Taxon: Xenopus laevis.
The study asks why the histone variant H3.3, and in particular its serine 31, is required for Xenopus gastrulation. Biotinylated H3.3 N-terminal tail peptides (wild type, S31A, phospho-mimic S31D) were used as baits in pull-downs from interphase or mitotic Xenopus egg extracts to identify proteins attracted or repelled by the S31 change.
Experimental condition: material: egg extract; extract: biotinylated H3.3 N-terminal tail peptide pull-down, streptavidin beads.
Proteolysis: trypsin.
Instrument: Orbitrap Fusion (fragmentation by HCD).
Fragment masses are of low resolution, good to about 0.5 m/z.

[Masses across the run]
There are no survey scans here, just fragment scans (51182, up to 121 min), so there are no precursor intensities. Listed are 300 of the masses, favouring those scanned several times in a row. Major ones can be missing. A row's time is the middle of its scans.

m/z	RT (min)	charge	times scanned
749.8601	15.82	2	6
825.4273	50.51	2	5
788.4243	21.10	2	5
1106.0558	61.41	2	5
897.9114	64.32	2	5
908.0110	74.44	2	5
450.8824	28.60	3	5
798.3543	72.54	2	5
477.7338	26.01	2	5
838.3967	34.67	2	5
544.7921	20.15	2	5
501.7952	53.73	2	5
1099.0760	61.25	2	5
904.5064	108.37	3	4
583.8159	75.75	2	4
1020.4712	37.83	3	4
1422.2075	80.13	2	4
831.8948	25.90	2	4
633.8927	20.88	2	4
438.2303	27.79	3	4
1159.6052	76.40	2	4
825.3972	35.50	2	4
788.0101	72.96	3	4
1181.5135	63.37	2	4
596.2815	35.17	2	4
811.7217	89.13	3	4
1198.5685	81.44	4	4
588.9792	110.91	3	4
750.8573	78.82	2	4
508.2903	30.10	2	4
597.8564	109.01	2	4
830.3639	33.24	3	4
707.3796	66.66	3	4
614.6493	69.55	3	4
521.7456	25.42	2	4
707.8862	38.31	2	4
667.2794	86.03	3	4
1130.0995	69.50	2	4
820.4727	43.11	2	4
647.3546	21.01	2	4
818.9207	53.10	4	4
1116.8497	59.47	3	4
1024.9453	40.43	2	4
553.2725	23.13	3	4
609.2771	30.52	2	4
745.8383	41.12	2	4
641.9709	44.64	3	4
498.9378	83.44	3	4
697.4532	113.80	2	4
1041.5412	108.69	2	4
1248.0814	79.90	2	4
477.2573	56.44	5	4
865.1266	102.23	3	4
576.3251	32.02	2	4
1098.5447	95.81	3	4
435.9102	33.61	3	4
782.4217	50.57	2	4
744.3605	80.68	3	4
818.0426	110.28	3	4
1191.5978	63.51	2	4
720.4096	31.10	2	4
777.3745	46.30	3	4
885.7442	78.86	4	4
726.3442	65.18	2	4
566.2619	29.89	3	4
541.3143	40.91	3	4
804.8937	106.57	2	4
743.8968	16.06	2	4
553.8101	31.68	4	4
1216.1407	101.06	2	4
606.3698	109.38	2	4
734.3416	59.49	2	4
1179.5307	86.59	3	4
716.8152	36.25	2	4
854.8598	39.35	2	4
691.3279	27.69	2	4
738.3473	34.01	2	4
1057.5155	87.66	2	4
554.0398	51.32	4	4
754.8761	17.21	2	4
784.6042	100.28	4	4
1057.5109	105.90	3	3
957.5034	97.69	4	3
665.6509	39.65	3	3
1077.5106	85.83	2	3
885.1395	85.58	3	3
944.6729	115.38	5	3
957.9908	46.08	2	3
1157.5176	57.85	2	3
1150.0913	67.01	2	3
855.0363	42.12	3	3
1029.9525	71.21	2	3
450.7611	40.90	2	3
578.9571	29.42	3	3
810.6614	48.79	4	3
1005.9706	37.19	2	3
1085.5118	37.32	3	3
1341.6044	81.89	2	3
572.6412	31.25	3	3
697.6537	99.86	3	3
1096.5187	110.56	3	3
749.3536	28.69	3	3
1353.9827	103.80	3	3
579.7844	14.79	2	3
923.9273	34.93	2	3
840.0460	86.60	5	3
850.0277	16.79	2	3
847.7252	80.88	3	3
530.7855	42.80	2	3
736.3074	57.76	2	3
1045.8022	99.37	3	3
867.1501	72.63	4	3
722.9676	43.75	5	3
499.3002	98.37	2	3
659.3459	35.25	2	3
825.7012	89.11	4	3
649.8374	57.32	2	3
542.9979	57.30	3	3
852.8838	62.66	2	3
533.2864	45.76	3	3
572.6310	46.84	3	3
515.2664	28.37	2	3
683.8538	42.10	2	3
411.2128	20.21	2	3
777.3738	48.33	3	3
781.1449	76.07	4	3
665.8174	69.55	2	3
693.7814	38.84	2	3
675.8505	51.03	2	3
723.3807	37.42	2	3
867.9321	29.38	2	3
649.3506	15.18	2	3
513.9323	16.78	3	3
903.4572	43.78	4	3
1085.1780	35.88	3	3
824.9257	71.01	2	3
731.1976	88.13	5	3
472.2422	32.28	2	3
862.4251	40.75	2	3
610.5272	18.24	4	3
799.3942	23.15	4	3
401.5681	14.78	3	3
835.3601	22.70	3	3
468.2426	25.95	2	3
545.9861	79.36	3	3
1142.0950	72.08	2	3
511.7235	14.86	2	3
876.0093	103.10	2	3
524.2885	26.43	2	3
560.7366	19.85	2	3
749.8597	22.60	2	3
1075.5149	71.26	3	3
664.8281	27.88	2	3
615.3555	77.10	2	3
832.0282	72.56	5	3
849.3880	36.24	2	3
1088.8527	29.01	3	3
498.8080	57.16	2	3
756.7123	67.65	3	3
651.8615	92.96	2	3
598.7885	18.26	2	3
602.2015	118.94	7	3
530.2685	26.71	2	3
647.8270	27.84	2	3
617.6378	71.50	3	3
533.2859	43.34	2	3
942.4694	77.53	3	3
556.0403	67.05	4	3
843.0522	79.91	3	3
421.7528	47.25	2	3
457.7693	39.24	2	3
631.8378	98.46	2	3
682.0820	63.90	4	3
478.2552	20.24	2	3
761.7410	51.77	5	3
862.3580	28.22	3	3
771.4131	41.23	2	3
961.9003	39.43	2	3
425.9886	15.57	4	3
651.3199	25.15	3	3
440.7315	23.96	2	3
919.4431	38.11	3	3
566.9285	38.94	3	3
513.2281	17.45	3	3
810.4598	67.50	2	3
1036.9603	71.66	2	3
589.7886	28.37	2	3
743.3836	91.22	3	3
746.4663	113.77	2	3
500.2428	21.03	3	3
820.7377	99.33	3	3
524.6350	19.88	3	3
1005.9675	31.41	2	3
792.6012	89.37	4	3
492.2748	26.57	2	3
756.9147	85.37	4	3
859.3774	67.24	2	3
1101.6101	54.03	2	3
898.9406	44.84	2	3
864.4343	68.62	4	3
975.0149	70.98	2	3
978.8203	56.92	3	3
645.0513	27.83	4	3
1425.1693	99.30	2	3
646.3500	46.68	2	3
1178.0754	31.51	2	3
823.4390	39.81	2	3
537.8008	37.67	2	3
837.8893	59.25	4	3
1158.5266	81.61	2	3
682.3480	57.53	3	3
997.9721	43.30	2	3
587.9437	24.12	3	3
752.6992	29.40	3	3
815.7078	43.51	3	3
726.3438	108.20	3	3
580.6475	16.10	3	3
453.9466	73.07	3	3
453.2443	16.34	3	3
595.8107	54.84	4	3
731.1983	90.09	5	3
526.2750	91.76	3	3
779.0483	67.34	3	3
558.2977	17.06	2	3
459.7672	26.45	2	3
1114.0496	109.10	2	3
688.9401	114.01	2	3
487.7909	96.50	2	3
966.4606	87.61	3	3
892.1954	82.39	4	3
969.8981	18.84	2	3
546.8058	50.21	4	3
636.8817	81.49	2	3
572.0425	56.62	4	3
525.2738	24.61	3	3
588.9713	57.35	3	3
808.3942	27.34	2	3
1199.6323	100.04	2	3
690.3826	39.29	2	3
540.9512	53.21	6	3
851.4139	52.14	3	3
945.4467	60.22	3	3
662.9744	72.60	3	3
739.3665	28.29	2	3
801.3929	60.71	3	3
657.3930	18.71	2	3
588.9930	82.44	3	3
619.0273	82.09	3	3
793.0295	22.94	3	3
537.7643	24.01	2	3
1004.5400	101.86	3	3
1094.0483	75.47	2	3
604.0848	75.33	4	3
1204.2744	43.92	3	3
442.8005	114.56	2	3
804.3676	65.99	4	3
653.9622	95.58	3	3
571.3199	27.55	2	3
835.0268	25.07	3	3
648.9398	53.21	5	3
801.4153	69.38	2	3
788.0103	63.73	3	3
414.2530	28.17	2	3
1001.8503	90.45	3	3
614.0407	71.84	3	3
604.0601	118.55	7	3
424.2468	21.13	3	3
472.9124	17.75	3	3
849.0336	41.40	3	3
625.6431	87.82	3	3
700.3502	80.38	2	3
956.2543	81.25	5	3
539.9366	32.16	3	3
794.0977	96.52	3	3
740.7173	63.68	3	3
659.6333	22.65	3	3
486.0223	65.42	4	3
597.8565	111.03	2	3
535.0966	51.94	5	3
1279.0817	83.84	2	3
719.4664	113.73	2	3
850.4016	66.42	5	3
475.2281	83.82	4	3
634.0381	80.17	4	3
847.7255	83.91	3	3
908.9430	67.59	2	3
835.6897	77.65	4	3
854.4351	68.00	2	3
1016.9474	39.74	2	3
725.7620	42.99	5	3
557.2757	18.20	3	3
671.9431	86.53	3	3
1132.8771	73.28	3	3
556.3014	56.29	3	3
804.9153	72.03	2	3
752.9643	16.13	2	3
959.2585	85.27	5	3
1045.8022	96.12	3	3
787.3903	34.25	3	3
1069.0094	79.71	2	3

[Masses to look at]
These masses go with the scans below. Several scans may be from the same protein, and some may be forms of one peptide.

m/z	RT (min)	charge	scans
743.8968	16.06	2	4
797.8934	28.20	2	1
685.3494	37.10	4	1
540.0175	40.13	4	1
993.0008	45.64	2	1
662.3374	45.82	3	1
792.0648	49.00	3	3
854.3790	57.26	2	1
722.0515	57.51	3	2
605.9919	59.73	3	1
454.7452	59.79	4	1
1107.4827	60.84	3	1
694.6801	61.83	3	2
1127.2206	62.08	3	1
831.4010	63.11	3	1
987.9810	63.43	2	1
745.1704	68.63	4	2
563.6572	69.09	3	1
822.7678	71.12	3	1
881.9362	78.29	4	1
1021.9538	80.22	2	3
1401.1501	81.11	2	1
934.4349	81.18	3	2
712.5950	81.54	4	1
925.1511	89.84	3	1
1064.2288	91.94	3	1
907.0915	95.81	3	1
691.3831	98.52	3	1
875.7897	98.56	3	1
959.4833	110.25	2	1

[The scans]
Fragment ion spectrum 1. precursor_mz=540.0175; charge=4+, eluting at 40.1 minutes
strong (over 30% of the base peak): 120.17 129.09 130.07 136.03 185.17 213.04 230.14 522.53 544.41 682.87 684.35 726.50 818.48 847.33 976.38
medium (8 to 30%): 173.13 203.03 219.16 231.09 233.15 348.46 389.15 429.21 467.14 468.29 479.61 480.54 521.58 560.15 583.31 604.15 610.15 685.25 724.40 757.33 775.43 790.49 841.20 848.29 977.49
Proposed peptide: ETVFTKSPYQEYTDHLAK
Assignment confidence: 99%
From: Small ribosomal subunit protein uS5 (rps2.S, A0A1L8EQX4)
Peak annotations: 120.17 immonium F, 129.09 y1-H2O, 136.03 immonium Y, 203.03 a2, 213.04 b2-H2O, 468.29 y4, 583.31 y5, 682.87 y11 2+, 684.35 y6, 685.25 y6 isotope, 726.50 y12 2+, 775.43 b7-H2O, 790.49 y13 2+, 841.20 y14 2+, 847.33 y7, 848.29 y7 isotope, 976.38 y8, 977.49 y8 isotope

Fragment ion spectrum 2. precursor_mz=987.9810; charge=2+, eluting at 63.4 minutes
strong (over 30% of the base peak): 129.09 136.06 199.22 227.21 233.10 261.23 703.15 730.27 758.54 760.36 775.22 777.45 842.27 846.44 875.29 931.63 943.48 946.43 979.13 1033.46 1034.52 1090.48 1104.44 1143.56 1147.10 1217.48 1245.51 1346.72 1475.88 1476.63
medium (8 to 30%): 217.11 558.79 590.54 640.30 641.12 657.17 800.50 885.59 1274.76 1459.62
Proposed peptide: LLGSEEELASWGHEYVR
Assignment confidence: 99%
From: 26S proteasome non-ATPase regulatory subunit 2 (XELAEV_18027426mg, A0A974HKA0) (or a close relative)
Peak annotations: 136.06 immonium Y, 199.22 a2, 227.21 b2, 703.15 y5, 758.54 b7, 760.36 y6, 846.44 y14 2+, 875.29 y15 2+, 931.63 y16 2+, 946.43 y7, 979.13 p-H2O 2+, 1033.46 y8, 1034.52 y8 isotope, 1104.44 y9, 1217.48 y10, 1346.72 y11, 1475.88 y12

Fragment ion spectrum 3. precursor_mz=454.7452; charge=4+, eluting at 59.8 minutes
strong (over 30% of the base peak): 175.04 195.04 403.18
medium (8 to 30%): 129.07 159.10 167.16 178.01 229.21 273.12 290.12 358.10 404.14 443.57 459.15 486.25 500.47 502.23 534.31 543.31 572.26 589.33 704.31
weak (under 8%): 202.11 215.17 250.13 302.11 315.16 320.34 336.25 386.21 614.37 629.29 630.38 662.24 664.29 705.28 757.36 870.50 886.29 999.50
Proposed peptide: GHYTIGKELIDSVLDR
Assignment confidence: 99%
From: Tubulin alpha chain (XELAEV_18017872mg, A0A974HTA2)
Peak annotations: 175.04 y1, 178.01 b2-NH3, 195.04 b2, 202.11 y3 2+, 273.12 y2-NH3, 290.12 y2, 315.16 b6 2+, 358.10 b3, 386.21 y3-NH3, 403.18 y3, 404.14 y3 isotope, 443.57 b8 2+, 459.15 b4, 500.47 b9 2+, 502.23 y4, 572.26 b5, 589.33 y5, 629.29 b6, 704.31 y6, 705.28 y6 isotope, 757.36 b7, 886.29 b8, 999.50 b9

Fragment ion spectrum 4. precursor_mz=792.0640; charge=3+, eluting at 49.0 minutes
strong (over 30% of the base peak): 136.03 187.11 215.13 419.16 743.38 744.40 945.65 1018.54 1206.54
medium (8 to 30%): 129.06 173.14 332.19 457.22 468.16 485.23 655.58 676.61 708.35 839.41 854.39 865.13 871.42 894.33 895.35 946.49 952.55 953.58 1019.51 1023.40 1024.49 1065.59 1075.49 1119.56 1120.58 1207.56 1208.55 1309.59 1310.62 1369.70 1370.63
Proposed peptide: SLFHPEQLITGKEDAANNYAR
Assignment confidence: 90%
From: Tubulin alpha chain (XELAEV_18017872mg, A0A974HTA2)
Peak annotations: 136.03 immonium Y, 173.14 a2, 457.22 a4, 485.23 b4, 655.58 y12 2+, 676.61 b12 2+ or y18 3+, 708.35 y6, 839.41 b7, 894.33 y8, 895.35 y8 isotope, 945.65 y17 2+, 952.55 b8, 953.58 b8 isotope, 1023.40 y9, 1024.49 y9 isotope, 1065.59 b9, 1309.59 y12

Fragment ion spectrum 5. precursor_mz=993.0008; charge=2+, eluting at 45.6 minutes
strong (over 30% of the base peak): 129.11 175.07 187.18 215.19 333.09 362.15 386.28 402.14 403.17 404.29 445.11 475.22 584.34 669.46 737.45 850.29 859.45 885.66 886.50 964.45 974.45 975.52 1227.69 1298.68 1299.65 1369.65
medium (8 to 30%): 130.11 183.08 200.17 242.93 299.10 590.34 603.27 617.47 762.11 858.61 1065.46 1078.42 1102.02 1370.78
Proposed peptide: TIADSQAAYQQAFDISKK
Assignment confidence: 99%
From: Tyrosine 3-monooxygenase/tryptophan 5-monooxygenase activation protein theta S homeolog (ywhaq.S, Q7ZXH6)
Peak annotations: 129.11 y1-H2O, 187.18 a2, 215.19 b2, 362.15 y3, 475.22 y4, 590.34 y5, 669.46 b7-H2O, 737.45 y6, 850.29 y15 2+, 1227.69 y10, 1298.68 y11, 1299.65 y11 isotope, 1369.65 y12, 1370.78 y12 isotope

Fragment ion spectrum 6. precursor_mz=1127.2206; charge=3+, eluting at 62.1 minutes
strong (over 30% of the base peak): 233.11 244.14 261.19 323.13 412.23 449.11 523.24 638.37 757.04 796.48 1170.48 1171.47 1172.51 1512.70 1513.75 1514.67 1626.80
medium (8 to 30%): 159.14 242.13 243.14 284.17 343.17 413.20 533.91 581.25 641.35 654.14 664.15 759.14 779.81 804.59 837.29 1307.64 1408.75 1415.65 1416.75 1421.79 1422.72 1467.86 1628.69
Proposed peptide: SVPYPPQAESQVQTLQNPSGTPYNSAPEPAPK
Assignment confidence: 90%
From: Protein transport protein sec16 (sec16a.S, A0A8J0TMI3)
Peak annotations: 159.14 a2, 244.14 y2, 284.17 b3, 412.23 y4, 523.24 y5-H2O, 638.37 y6, 641.35 b6, 757.04 y15 2+ or b14 2+, 796.48 y8, 1170.48 y11, 1171.47 y11 isotope, 1415.65 y14, 1416.75 y14 isotope, 1512.70 y15 or b14, 1626.80 y16

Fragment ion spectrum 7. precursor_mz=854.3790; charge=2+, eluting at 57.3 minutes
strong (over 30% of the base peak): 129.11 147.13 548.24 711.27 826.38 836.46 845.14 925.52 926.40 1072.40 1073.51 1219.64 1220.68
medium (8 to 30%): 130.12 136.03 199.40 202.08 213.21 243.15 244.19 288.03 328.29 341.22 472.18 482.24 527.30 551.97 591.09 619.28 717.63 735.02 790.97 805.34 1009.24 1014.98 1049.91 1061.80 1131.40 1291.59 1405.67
Proposed peptide: NSTDAFFVDYGNTEK
Assignment confidence: 99%
From: Tudor domain-containing 6-like isoform X1 (tdrd6.L, A0A8J0VDF8)
Peak annotations: 129.11 y1-H2O, 136.03 immonium Y, 147.13 y1, 202.08 b2, 472.18 b5-NH3, 548.24 y5, 619.28 b6-NH3, 711.27 y6, 826.38 y7, 845.14 p-H2O 2+, 925.52 y8, 926.40 y8 isotope, 1072.40 y9, 1073.51 y9 isotope, 1219.64 y10, 1405.67 y12

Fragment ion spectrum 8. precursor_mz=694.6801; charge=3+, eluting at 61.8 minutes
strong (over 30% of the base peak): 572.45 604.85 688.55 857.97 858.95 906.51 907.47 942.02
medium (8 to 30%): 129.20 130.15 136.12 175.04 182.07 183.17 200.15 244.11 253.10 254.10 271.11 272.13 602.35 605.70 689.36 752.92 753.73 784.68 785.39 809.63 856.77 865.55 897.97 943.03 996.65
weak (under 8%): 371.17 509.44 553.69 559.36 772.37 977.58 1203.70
Proposed peptide: QAAPPIEGDSVWEELRER
Assignment confidence: 99%
From: Pre-mRNA-processing factor 40 homolog A (prpf40a.L, A0A8J1LU25)
Peak annotations: 136.12 b3 2+, 175.04 y1, 182.07 b2-H2O, 183.17 b2-NH3, 200.15 b2, 253.10 b3-H2O, 254.10 b3-NH3, 271.11 b3, 509.44 y7 2+, 572.45 y14 3+, 602.35 y9 2+, 604.85 y15 3+, 688.55 y11 2+, 752.92 y12 2+, 809.63 y13 2+, 857.97 y14 2+, 906.51 y15 2+, 942.02 y16 2+, 977.58 y17 2+, 1203.70 y9

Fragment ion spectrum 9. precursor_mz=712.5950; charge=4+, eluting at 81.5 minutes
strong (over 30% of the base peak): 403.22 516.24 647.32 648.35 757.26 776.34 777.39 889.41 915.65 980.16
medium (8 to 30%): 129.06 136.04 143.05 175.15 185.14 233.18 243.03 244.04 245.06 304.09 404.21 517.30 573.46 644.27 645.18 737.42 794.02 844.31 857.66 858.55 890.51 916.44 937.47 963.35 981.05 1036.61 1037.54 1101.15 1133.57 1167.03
Proposed peptide: KEEQELSEEDKQLQDELEMLVER
Assignment confidence: 99%
From: 26S proteasome non-ATPase regulatory subunit 2 (XELAEV_18027426mg, A0A974HKA0)
Peak annotations: 175.15 y1, 304.09 y2, 403.22 y3, 404.21 y3 isotope, 516.24 y4, 517.30 y4 isotope, 644.27 b5, 647.32 y5, 648.35 y5 isotope, 737.42 b12 2+, 757.26 b6, 776.34 y6, 777.39 y6 isotope, 794.02 b13 2+, 844.31 b7, 889.41 y7, 915.65 b15 2+, 980.16 b16 2+, 1036.61 b17 2+, 1101.15 b18 2+, 1133.57 y9

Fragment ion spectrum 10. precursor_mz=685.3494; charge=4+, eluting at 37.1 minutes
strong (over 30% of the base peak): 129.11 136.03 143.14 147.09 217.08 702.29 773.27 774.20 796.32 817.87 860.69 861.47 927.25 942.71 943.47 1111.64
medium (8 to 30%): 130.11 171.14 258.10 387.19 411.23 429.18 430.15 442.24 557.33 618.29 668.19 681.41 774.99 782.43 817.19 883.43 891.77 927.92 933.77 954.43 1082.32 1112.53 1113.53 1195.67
Proposed peptide: RSEAEEAIASFNGHKPPGSSEPITVK
Assignment confidence: 90%
From: ELAV-like protein 1-B (elavl1-b, Q5U259) (or a close relative)
Peak annotations: 129.11 a1 or y1-H2O, 147.09 y1, 387.19 b7 2+ or y7 2+, 442.24 y4-H2O, 557.33 y5, 702.29 b6, 773.27 b7 or y7, 860.69 y8, 861.47 y25 3+, 891.77 y17 2+, 927.25 y18 2+, 1111.64 y11, 1112.53 y11 isotope

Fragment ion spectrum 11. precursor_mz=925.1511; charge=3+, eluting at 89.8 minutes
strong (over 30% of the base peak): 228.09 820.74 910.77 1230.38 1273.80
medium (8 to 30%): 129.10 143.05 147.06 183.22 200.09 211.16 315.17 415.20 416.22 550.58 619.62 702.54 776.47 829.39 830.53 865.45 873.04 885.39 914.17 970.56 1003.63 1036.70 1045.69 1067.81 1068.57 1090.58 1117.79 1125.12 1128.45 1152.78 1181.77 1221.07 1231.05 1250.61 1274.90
Proposed peptide: NLSPGAVEADVRGISGVDLFGTSDAVVK
Assignment confidence: 90%
From: Coatomer subunit alpha (copa.L, A0A8J0TIC5)
Peak annotations: 129.10 y1-H2O, 147.06 y1, 200.09 a2, 211.16 b2-NH3, 228.09 b2, 315.17 b3, 416.22 y4, 776.47 y8, 820.74 y25 3+, 910.77 y18 2+, 1003.63 y20 2+, 1036.70 y10, 1117.79 y22 2+, 1181.77 y24 2+, 1230.38 y25 2+, 1250.61 y12, 1273.80 y26 2+

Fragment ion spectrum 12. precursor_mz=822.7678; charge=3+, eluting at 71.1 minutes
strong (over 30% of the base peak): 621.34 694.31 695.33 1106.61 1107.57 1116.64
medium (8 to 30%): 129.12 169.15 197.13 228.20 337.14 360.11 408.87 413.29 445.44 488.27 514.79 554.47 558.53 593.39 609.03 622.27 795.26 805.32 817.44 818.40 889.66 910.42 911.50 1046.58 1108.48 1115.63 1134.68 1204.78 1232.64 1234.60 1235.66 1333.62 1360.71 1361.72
Proposed peptide: RGPNPVPVASASVQPVTDPFAFGR
Assignment confidence: 90%
From: Protein transport protein sec16 (sec16a.S, A0A8J0TMI3)
Peak annotations: 129.12 a1, 197.13 b2-NH3, 488.27 b10 2+, 558.53 b12-H2O 2+, 621.34 b6, 694.31 y6, 695.33 y6 isotope, 817.44 b8, 910.42 y8, 911.50 y8 isotope, 1046.58 b11, 1106.61 y10, 1232.64 b13, 1234.60 y11, 1235.66 y11 isotope, 1333.62 y12, 1360.71 b14

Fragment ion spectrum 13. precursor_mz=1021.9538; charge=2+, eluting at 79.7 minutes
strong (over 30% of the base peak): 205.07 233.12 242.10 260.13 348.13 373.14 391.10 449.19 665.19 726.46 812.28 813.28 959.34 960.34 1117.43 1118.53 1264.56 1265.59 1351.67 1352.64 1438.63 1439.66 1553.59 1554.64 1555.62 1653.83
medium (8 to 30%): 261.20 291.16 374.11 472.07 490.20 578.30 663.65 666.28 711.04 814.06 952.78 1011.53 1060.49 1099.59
Proposed peptide: SATMVDSSFGTFFSETGSGK
Assignment confidence: 99%
From: Tubulin alpha chain (XELAEV_18017872mg, A0A974HTA2)
Peak annotations: 242.10 b3-H2O, 260.13 b3, 291.16 y3, 348.13 y4, 373.14 b4-H2O, 391.10 b4, 449.19 y5, 472.07 b5-H2O, 490.20 b5, 578.30 y6, 665.19 y7, 666.28 y7 isotope, 711.04 y14-H2O 2+, 812.28 y8, 813.28 y8 isotope, 959.34 y9, 960.34 y9 isotope, 1060.49 y10, 1099.59 y11-H2O, 1117.43 y11, 1264.56 y12, 1351.67 y13, 1352.64 y13 isotope, 1438.63 y14, 1553.59 y15

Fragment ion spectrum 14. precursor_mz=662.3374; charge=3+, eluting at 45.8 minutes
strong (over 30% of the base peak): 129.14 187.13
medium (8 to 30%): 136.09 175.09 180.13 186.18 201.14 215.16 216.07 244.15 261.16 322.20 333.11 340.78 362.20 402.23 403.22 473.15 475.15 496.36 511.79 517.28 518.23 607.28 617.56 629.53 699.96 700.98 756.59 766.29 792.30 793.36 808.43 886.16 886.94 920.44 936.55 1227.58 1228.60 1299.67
Same neutral mass as scan 5, in a different charge state and at about the same time. Shared peaks include scan 5's b2, y3, y4 and y10.
Proposed peptide: TIADSQAAYQQAFDISKK
Assignment confidence: 90%
From: Tyrosine 3-monooxygenase/tryptophan 5-monooxygenase activation protein theta S homeolog (ywhaq.S, Q7ZXH6)
Peak annotations: 129.14 y1-H2O, 136.09 immonium Y, 187.13 a2, 215.16 b2, 362.20 y3, 475.15 y4, 793.36 y14 2+, 808.43 y7, 886.16 y16 2+, 920.44 b17 2+, 936.55 y8, 1227.58 y10, 1228.60 y10 isotope

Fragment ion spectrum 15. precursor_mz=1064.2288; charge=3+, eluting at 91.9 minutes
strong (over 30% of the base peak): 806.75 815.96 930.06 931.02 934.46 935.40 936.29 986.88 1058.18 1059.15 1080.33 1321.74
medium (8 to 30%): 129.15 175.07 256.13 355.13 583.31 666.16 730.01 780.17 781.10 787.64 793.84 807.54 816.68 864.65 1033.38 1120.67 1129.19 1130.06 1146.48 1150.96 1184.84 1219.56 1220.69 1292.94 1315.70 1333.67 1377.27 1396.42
Proposed peptide: [Acetyl]-AAAVVTSRPIQNAHTALDLWVPEYQEIR
Assignment confidence: 90%
From: LOC443656 protein (LOC443656, Q6GNJ0)
Peak annotations: 175.07 y1, 256.13 b3, 355.13 b4, 730.01 b14 2+, 815.96 b16 2+, 930.06 b18 2+, 934.46 y7, 935.40 y7 isotope, 986.88 b19 2+, 1033.38 y8, 1058.18 p-H2O 3+, 1129.19 b21 2+, 1219.56 y9, 1315.70 y10-NH3, 1321.74 b13

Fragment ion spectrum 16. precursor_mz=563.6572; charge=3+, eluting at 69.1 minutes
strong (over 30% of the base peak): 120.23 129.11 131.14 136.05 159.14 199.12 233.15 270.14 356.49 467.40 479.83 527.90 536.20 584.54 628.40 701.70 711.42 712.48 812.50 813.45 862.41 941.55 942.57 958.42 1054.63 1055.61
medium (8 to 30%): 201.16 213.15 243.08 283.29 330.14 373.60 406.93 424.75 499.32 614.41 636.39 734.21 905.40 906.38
Proposed peptide: ASEFSLLETPLVVRK
Assignment confidence: 99%
From: Protein ELYS (ahctf1, Q5U249)
Peak annotations: 120.23 immonium F, 129.11 y1-H2O, 131.14 a2, 159.14 b2, 406.93 y7 2+, 527.90 y9 2+, 584.54 y10 2+, 614.41 y5, 701.70 y12 2+, 711.42 y6, 712.48 y6 isotope, 812.50 y7, 813.45 y7 isotope, 941.55 y8, 1054.63 y9, 1055.61 y9 isotope

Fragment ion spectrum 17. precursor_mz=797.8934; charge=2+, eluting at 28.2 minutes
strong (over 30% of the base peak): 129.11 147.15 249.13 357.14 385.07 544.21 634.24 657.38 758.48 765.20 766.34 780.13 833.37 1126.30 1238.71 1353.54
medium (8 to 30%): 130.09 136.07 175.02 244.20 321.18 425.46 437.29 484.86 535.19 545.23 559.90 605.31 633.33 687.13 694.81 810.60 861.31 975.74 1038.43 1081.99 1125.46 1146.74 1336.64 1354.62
Proposed peptide: LKDIYESMAPGENK
Assignment confidence: 99%
From: a variant or close relative of 26S proteasome non-ATPase regulatory subunit 2 (XELAEV_18027426mg, A0A974HKA0)
Peak annotations: 129.11 y1-H2O, 136.07 immonium Y, 147.15 y1, 244.20 y2-NH3, 357.14 b3, 425.46 b7 2+, 544.21 y5, 545.23 y5 isotope, 605.31 a5, 633.33 b5, 833.37 y8, 1125.46 y10, 1238.71 y11, 1336.64 y12-NH3, 1353.54 y12, 1354.62 y12 isotope

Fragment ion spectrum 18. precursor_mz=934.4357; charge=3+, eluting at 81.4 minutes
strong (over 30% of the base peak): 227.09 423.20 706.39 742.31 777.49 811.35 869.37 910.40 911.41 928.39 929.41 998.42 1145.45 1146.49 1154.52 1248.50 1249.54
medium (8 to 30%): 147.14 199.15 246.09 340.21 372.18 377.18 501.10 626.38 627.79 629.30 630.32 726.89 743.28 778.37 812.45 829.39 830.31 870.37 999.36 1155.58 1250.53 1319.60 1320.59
Proposed peptide: AYHEQLSVPEITNACFEYSNQMVK
Assignment confidence: 99%
From: Tubulin alpha chain (XELAEV_18017872mg, A0A974HTA2)
Peak annotations: 147.14 y1, 246.09 y2, 372.18 b3, 377.18 y3, 501.10 b4, 629.30 b5, 706.39 y6, 742.31 b6, 743.28 b6 isotope, 777.49 b14 2+, 811.35 b7-H2O, 812.45 b7-H2O isotope, 829.39 b7, 830.31 b7 isotope, 869.37 y7, 870.37 y7 isotope, 910.40 b8-H2O, 911.41 b8-H2O isotope, 928.39 b8, 929.41 b8 isotope, 998.42 y8, 999.36 y8 isotope, 1145.45 y9, 1146.49 y9 isotope, 1154.52 b10, 1155.58 b10 isotope, 1248.50 y10, 1249.54 y10 isotope, 1319.60 y11, 1320.59 y11 isotope

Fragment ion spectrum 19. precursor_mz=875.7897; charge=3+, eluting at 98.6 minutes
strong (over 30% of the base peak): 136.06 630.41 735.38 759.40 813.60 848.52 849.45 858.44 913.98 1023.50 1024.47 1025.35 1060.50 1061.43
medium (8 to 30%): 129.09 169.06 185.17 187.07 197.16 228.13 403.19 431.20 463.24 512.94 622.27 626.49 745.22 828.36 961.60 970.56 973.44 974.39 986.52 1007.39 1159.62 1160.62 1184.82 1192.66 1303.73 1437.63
Proposed peptide: ANHADILLLNLDYVSDVEVINER
Assignment confidence: 99%
From: Protein LSM12 (lsm12, Q6GP89)
Peak annotations: 136.06 immonium Y, 169.06 b2-NH3, 622.27 b6, 630.41 y5, 735.38 b7, 759.40 y6, 848.52 b8, 849.45 b8 isotope, 858.44 y7, 961.60 b9, 973.44 y8, 1060.50 y9, 1061.43 y9 isotope, 1159.62 y10, 1160.62 y10 isotope, 1303.73 b12, 1437.63 y12

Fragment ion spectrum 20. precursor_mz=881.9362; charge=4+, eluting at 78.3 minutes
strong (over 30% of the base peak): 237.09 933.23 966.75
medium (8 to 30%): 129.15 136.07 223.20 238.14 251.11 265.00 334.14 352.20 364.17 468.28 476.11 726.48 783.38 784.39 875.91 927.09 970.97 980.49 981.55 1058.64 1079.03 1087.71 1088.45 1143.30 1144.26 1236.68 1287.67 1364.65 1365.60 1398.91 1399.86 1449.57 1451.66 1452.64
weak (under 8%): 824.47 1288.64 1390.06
Proposed peptide: TYSYLTPDLWKETVFTKSPYQEYTDHLAK
Assignment confidence: 90%
From: Small ribosomal subunit protein uS5 (rps2.S, A0A1L8EQX4)
Peak annotations: 129.15 y1-H2O, 136.07 immonium Y, 237.09 a2, 265.00 b2, 334.14 b3-H2O, 352.20 b3, 468.28 y4, 726.48 y12 2+, 824.47 y20 3+, 933.23 y23 3+, 966.75 y24 3+, 1058.64 y26 3+, 1079.03 y18 2+, 1087.71 y27 3+, 1143.30 y19 2+, 1364.65 y11, 1365.60 y11 isotope, 1398.91 y23 2+, 1449.57 y24 2+, 1451.66 y12

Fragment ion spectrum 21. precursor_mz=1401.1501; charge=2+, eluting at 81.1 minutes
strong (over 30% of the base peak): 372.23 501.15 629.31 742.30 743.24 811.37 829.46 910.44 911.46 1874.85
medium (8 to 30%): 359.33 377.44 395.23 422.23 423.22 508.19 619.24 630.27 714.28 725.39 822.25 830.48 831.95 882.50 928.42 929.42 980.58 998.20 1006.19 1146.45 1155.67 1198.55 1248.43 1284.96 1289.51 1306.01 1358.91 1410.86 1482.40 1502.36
The same neutral mass as scan 18, at another charge and at about the same time. Shared peaks include that scan's b4, b5, b6, b7, b8, y3, y8 and y10.
Proposed peptide: AYHEQLSVPEITNACFEYSNQMVK
Assignment confidence: 90%
From: Tubulin alpha chain (XELAEV_18017872mg, A0A974HTA2)
Peak annotations: 359.33 y3-H2O, 372.23 b3, 377.44 y3, 501.15 b4, 619.24 y5, 629.31 b5, 630.27 b5 isotope, 714.28 a6, 725.39 b6-NH3, 742.30 b6, 743.24 b6 isotope, 811.37 b7-H2O, 829.46 b7, 830.48 b7 isotope, 910.44 b8-H2O, 911.46 b8-H2O isotope, 928.42 b8, 929.42 b8 isotope, 998.20 y8, 1248.43 y10

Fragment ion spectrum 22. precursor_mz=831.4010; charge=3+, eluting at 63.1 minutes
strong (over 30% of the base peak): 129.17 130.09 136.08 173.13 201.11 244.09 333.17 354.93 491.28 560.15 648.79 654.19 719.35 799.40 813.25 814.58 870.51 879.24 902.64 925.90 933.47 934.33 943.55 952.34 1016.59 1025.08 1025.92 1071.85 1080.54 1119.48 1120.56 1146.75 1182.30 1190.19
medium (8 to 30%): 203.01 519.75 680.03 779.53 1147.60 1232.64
Proposed peptide: LSDQYEQASTHLWDVLDSKEK
Assignment confidence: 99%
From: Uncharacterized protein LOC100653491 (caprin1.L, B7ZQZ7)
Peak annotations: 129.17 y1-H2O, 136.08 immonium Y, 173.13 a2, 201.11 b2, 203.01 y3 2+, 491.28 y4, 719.35 y6, 779.53 y13 2+, 879.24 y15 2+, 933.47 y8, 943.55 y16 2+, 1025.08 y17 2+, 1119.48 y9, 1120.56 y9 isotope, 1146.75 y19 2+, 1190.19 y20 2+, 1232.64 y10

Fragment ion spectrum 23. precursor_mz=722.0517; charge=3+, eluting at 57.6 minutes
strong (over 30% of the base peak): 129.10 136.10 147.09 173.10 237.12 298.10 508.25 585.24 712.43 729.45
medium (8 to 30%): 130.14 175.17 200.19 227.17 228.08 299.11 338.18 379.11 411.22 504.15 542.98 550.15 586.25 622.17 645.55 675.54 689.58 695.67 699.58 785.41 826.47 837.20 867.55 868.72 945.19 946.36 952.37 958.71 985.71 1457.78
Proposed peptide: TYNLSQPNNFSLSLPNKVK
Assignment confidence: 90%
From: Protein transport protein sec16 (sec16a.S, A0A8J0TMI3)
Peak annotations: 129.10 y1-H2O, 136.10 immonium Y, 147.09 y1, 228.08 y2-H2O, 237.12 a2, 379.11 b3, 585.24 y5, 729.45 y13 2+, 785.41 y7, 837.20 y15 2+, 985.71 y9, 1457.78 y13

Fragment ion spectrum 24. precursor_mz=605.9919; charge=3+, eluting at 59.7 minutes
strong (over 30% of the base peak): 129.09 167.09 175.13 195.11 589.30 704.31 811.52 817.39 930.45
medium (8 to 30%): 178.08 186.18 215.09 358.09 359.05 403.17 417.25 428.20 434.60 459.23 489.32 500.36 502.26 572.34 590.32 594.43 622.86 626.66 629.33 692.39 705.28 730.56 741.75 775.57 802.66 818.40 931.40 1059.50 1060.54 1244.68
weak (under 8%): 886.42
Same neutral mass as scan 3, at another charge and at about the same time. Recurring here: that scan's b6, b8, b9 2+, y1, y3, y4, y5 and y6.
Proposed peptide: GHYTIGKELIDSVLDR
Assignment confidence: 99%
From: Tubulin alpha chain (XELAEV_18017872mg, A0A974HTA2)
Peak annotations: 167.09 a2, 175.13 y1, 195.11 b2, 358.09 b3, 403.17 y3, 434.60 b8-H2O 2+, 459.23 b4, 500.36 b9 2+, 502.26 y4, 572.34 b5 or y5-NH3, 589.30 y5, 590.32 y5 isotope, 594.43 y10 2+, 622.86 y11 2+, 629.33 b6, 704.31 y6, 705.28 y6 isotope, 811.52 y14 2+, 817.39 y7, 818.40 y7 isotope, 886.42 b8, 930.45 y8, 931.40 y8 isotope, 1059.50 y9, 1244.68 y11

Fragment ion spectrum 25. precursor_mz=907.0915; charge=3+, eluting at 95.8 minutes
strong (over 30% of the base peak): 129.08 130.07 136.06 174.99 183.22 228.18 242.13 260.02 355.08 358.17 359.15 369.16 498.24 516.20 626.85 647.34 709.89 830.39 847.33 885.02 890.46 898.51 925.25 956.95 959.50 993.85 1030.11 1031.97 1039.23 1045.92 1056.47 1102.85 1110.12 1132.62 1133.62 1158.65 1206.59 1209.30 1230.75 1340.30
Proposed peptide: EEQELSEEDKQLQDELEMLVER
Assignment confidence: 90%
From: 26S proteasome non-ATPase regulatory subunit 2 (XELAEV_18027426mg, A0A974HKA0)
Peak annotations: 174.99 y1, 359.15 a3, 369.16 b3-H2O, 516.20 b4 or y4, 647.34 y5, 1045.92 y17 2+, 1102.85 y18 2+ or b18 2+

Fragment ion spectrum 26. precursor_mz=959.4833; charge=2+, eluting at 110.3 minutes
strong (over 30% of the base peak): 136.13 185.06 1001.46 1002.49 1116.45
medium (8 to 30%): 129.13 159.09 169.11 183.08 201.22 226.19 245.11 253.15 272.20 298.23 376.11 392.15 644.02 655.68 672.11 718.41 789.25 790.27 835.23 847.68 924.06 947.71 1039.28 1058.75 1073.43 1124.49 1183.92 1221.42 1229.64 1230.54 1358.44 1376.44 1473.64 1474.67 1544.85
Proposed peptide: LALFDEIDPDAGLFEPR
Assignment confidence: 99%
From: LOC443656 protein (LOC443656, Q6GNJ0)
Peak annotations: 185.06 b2, 272.20 y2, 298.23 b3, 718.41 y6, 789.25 y7, 790.27 y7 isotope, 1001.46 y9, 1002.49 y9 isotope, 1116.45 y10, 1229.64 y11, 1230.54 y11 isotope, 1358.44 y12, 1473.64 y13, 1474.67 y13 isotope

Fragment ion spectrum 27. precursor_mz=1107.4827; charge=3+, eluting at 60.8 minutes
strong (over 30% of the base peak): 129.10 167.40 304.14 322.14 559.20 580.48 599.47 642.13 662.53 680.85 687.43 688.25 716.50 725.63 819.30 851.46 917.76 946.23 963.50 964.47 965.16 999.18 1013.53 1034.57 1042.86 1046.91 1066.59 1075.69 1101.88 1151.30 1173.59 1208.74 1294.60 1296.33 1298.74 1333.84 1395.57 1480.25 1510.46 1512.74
Proposed peptide: LAEQAERYDDMAASMKDVTECGGELSSEER
Assignment confidence: 90%
From: Tyrosine 3-monooxygenase/tryptophan 5-monooxygenase activation protein theta S homeolog (ywhaq.S, Q7ZXH6)
Peak annotations: 304.14 y2, 642.13 b6, 963.50 y9, 964.47 y18 2+, 1066.59 y10, 1101.88 p-H2O 3+, 1296.33 y12, 1395.57 y13, 1510.46 y14

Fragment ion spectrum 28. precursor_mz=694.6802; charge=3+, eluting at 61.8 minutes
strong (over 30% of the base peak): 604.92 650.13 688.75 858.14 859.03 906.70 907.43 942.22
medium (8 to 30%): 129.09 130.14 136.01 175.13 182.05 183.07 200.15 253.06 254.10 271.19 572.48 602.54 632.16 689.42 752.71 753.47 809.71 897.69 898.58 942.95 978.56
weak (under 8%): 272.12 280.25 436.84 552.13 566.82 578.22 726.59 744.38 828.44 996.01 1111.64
Same precursor as scan 8 and at about the same time. The peaks in common include that scan's y9 2+, y12 2+, y13 2+, y14 2+, y14 3+, y15 2+, y15 3+ and y16 2+.
Proposed peptide: QAAPPIEGDSVWEELRER
Assignment confidence: 90%
From: Pre-mRNA-processing factor 40 homolog A (prpf40a.L, A0A8J1LU25)
Peak annotations: 175.13 y1, 182.05 b2-H2O, 200.15 b2, 253.06 b3-H2O, 254.10 b3-NH3, 271.19 b3, 572.48 y14 3+, 578.22 b6, 602.54 y9 2+, 604.92 y15 3+, 689.42 b7-H2O, 752.71 y12 2+, 809.71 y13 2+, 858.14 y14 2+, 897.69 y15-H2O 2+, 906.70 y15 2+, 942.22 y16 2+

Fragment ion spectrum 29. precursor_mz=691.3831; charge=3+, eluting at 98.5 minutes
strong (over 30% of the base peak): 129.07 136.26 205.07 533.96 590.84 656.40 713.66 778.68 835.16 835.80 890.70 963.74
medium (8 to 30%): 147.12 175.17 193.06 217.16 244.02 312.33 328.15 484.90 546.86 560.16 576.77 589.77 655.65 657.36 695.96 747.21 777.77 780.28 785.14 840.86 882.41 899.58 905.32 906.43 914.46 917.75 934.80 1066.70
Proposed peptide: FGAQNEDMLPSILVLLRR
Assignment confidence: 99%
From: a variant or close relative of Coatomer subunit gamma (XELAEV_18024004mg, A0A974HPU5)
Peak annotations: 175.17 y1, 205.07 b2, 533.96 y9 2+, 590.84 y10 2+, 656.40 y5, 657.36 y5 isotope, 713.66 y12 2+, 777.77 y13 2+, 835.16 y14 2+, 882.41 y7, 934.80 y16 2+, 1066.70 y9

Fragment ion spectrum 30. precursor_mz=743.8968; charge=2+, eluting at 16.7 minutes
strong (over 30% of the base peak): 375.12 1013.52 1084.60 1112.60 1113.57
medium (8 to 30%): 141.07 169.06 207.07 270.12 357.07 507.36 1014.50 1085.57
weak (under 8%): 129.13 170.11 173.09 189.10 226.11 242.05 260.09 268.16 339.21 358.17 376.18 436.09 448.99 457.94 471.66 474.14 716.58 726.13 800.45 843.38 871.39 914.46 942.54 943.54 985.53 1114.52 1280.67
Proposed peptide: VSVQRTEAAAVPATS
Assignment confidence: 90%
From: Small ribosomal subunit protein uS5 (rps2.S, A0A1L8EQX4)
Peak annotations: 169.06 b2-H2O, 189.10 y2-H2O, 207.07 y2, 260.09 y3-H2O, 268.16 b3-H2O, 357.07 y4-H2O, 375.12 y4, 376.18 y4 isotope, 474.14 y5, 507.36 b10 2+, 800.45 b7, 843.38 a8, 871.39 b8, 914.46 a9, 942.54 b9, 943.54 b9 isotope, 985.53 a10, 1013.52 b10, 1014.50 b10 isotope, 1084.60 a11, 1112.60 b11, 1113.57 b11 isotope, 1280.67 b13

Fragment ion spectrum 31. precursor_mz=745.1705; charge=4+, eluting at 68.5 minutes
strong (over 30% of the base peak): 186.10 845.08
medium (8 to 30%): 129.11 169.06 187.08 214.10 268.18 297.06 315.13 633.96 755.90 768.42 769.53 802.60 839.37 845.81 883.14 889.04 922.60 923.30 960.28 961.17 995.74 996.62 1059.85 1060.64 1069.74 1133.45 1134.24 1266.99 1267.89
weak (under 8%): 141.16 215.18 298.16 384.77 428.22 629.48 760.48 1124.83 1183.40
Proposed peptide: NVTMPAVFKAPIRPDIVNFVHTNLRK
Assignment confidence: 90%
From: Large ribosomal subunit protein uL4B (rpl4-b, P02385)
Peak annotations: 129.11 y1-H2O, 186.10 a2, 214.10 b2, 297.06 b3-H2O, 315.13 b3, 384.77 y6 2+, 428.22 b4-H2O, 755.90 y19 3+, 768.42 y6, 845.08 y22 3+, 922.60 y24 3+, 960.28 y16 2+, 995.74 y17 2+, 1059.85 y18 2+, 1133.45 y19 2+, 1266.99 y22 2+

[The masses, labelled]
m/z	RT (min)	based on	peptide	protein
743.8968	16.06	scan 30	VSVQRTEAAAVPATS	rps2.S
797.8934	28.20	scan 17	LKDIYESMAPGENK	a variant or close relative of 26S proteasome non-ATPase regulatory subunit 2 (A0A974HKA0)
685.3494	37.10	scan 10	RSEAEEAIASFNGHKPPGSSEPITVK	elavl1-b (or a close relative)
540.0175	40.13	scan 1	ETVFTKSPYQEYTDHLAK	rps2.S
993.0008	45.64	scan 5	TIADSQAAYQQAFDISKK	ywhaq.S
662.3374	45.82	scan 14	TIADSQAAYQQAFDISKK	ywhaq.S
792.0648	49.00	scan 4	SLFHPEQLITGKEDAANNYAR	Tubulin alpha chain (A0A974HTA2)
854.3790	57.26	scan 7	NSTDAFFVDYGNTEK	tdrd6.L
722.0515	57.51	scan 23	TYNLSQPNNFSLSLPNKVK	sec16a.S
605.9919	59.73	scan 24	GHYTIGKELIDSVLDR	Tubulin alpha chain (A0A974HTA2)
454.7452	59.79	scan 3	GHYTIGKELIDSVLDR	Tubulin alpha chain (A0A974HTA2)
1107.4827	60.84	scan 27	LAEQAERYDDMAASMKDVTECGGELSSEER	ywhaq.S
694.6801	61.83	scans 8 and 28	QAAPPIEGDSVWEELRER	prpf40a.L
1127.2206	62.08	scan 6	SVPYPPQAESQVQTLQNPSGTPYNSAPEPAPK	sec16a.S
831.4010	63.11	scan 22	LSDQYEQASTHLWDVLDSKEK	caprin1.L
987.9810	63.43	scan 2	LLGSEEELASWGHEYVR	26S proteasome non-ATPase regulatory subunit 2 (A0A974HKA0) (or a close relative)
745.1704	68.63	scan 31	NVTMPAVFKAPIRPDIVNFVHTNLRK	rpl4-b
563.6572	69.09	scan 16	ASEFSLLETPLVVRK	ahctf1
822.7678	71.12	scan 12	RGPNPVPVASASVQPVTDPFAFGR	sec16a.S
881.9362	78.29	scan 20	TYSYLTPDLWKETVFTKSPYQEYTDHLAK	rps2.S
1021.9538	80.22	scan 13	SATMVDSSFGTFFSETGSGK	Tubulin alpha chain (A0A974HTA2)
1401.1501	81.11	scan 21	AYHEQLSVPEITNACFEYSNQMVK	Tubulin alpha chain (A0A974HTA2)
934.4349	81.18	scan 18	AYHEQLSVPEITNACFEYSNQMVK	Tubulin alpha chain (A0A974HTA2)
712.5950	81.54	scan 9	KEEQELSEEDKQLQDELEMLVER	26S proteasome non-ATPase regulatory subunit 2 (A0A974HKA0)
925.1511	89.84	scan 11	NLSPGAVEADVRGISGVDLFGTSDAVVK	copa.L
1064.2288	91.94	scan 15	[Acetyl]-AAAVVTSRPIQNAHTALDLWVPEYQEIR	LOC443656 protein (Q6GNJ0)
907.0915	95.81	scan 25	EEQELSEEDKQLQDELEMLVER	26S proteasome non-ATPase regulatory subunit 2 (A0A974HKA0)
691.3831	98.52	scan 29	FGAQNEDMLPSILVLLRR	a variant or close relative of Coatomer subunit gamma (A0A974HPU5)
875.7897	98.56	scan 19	ANHADILLLNLDYVSDVEVINER	lsm12
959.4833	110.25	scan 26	LALFDEIDPDAGLFEPR	LOC443656 protein (Q6GNJ0)

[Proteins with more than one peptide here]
- Scans 1, 20 and 30: 3 peptides of Small ribosomal subunit protein uS5 (rps2.S, A0A1L8EQX4). These scans cover residues 234-262 and 267-281 of its 281 residues.
- Scans 2, 9, 17 and 25: 4 peptides of 26S proteasome non-ATPase regulatory subunit 2 (XELAEV_18027426mg, A0A974HKA0) or of its close relatives.
- Scans 3, 4, 13, 18, 21 and 24: 4 peptides of Tubulin alpha chain (XELAEV_18017872mg, A0A974HTA2). These scans cover residues 41-60, 85-121 and 281-304 of its 450 residues.
- Scans 5, 14 and 27: 2 peptides of Tyrosine 3-monooxygenase/tryptophan 5-monooxygenase activation protein theta S homeolog (ywhaq.S, Q7ZXH6). These scans cover residues 12-41 and 141-158 of its 246 residues.
- Scans 6, 12 and 23: 3 peptides of Protein transport protein sec16 (sec16a.S, A0A8J0TMI3). These scans cover residues 29-52, 817-835 and 1070-1101 of its 2364 residues.
- Scans 15 and 26: 2 peptides of LOC443656 protein (LOC443656, Q6GNJ0). These scans cover residues 6-33 and 238-254 of its 390 residues.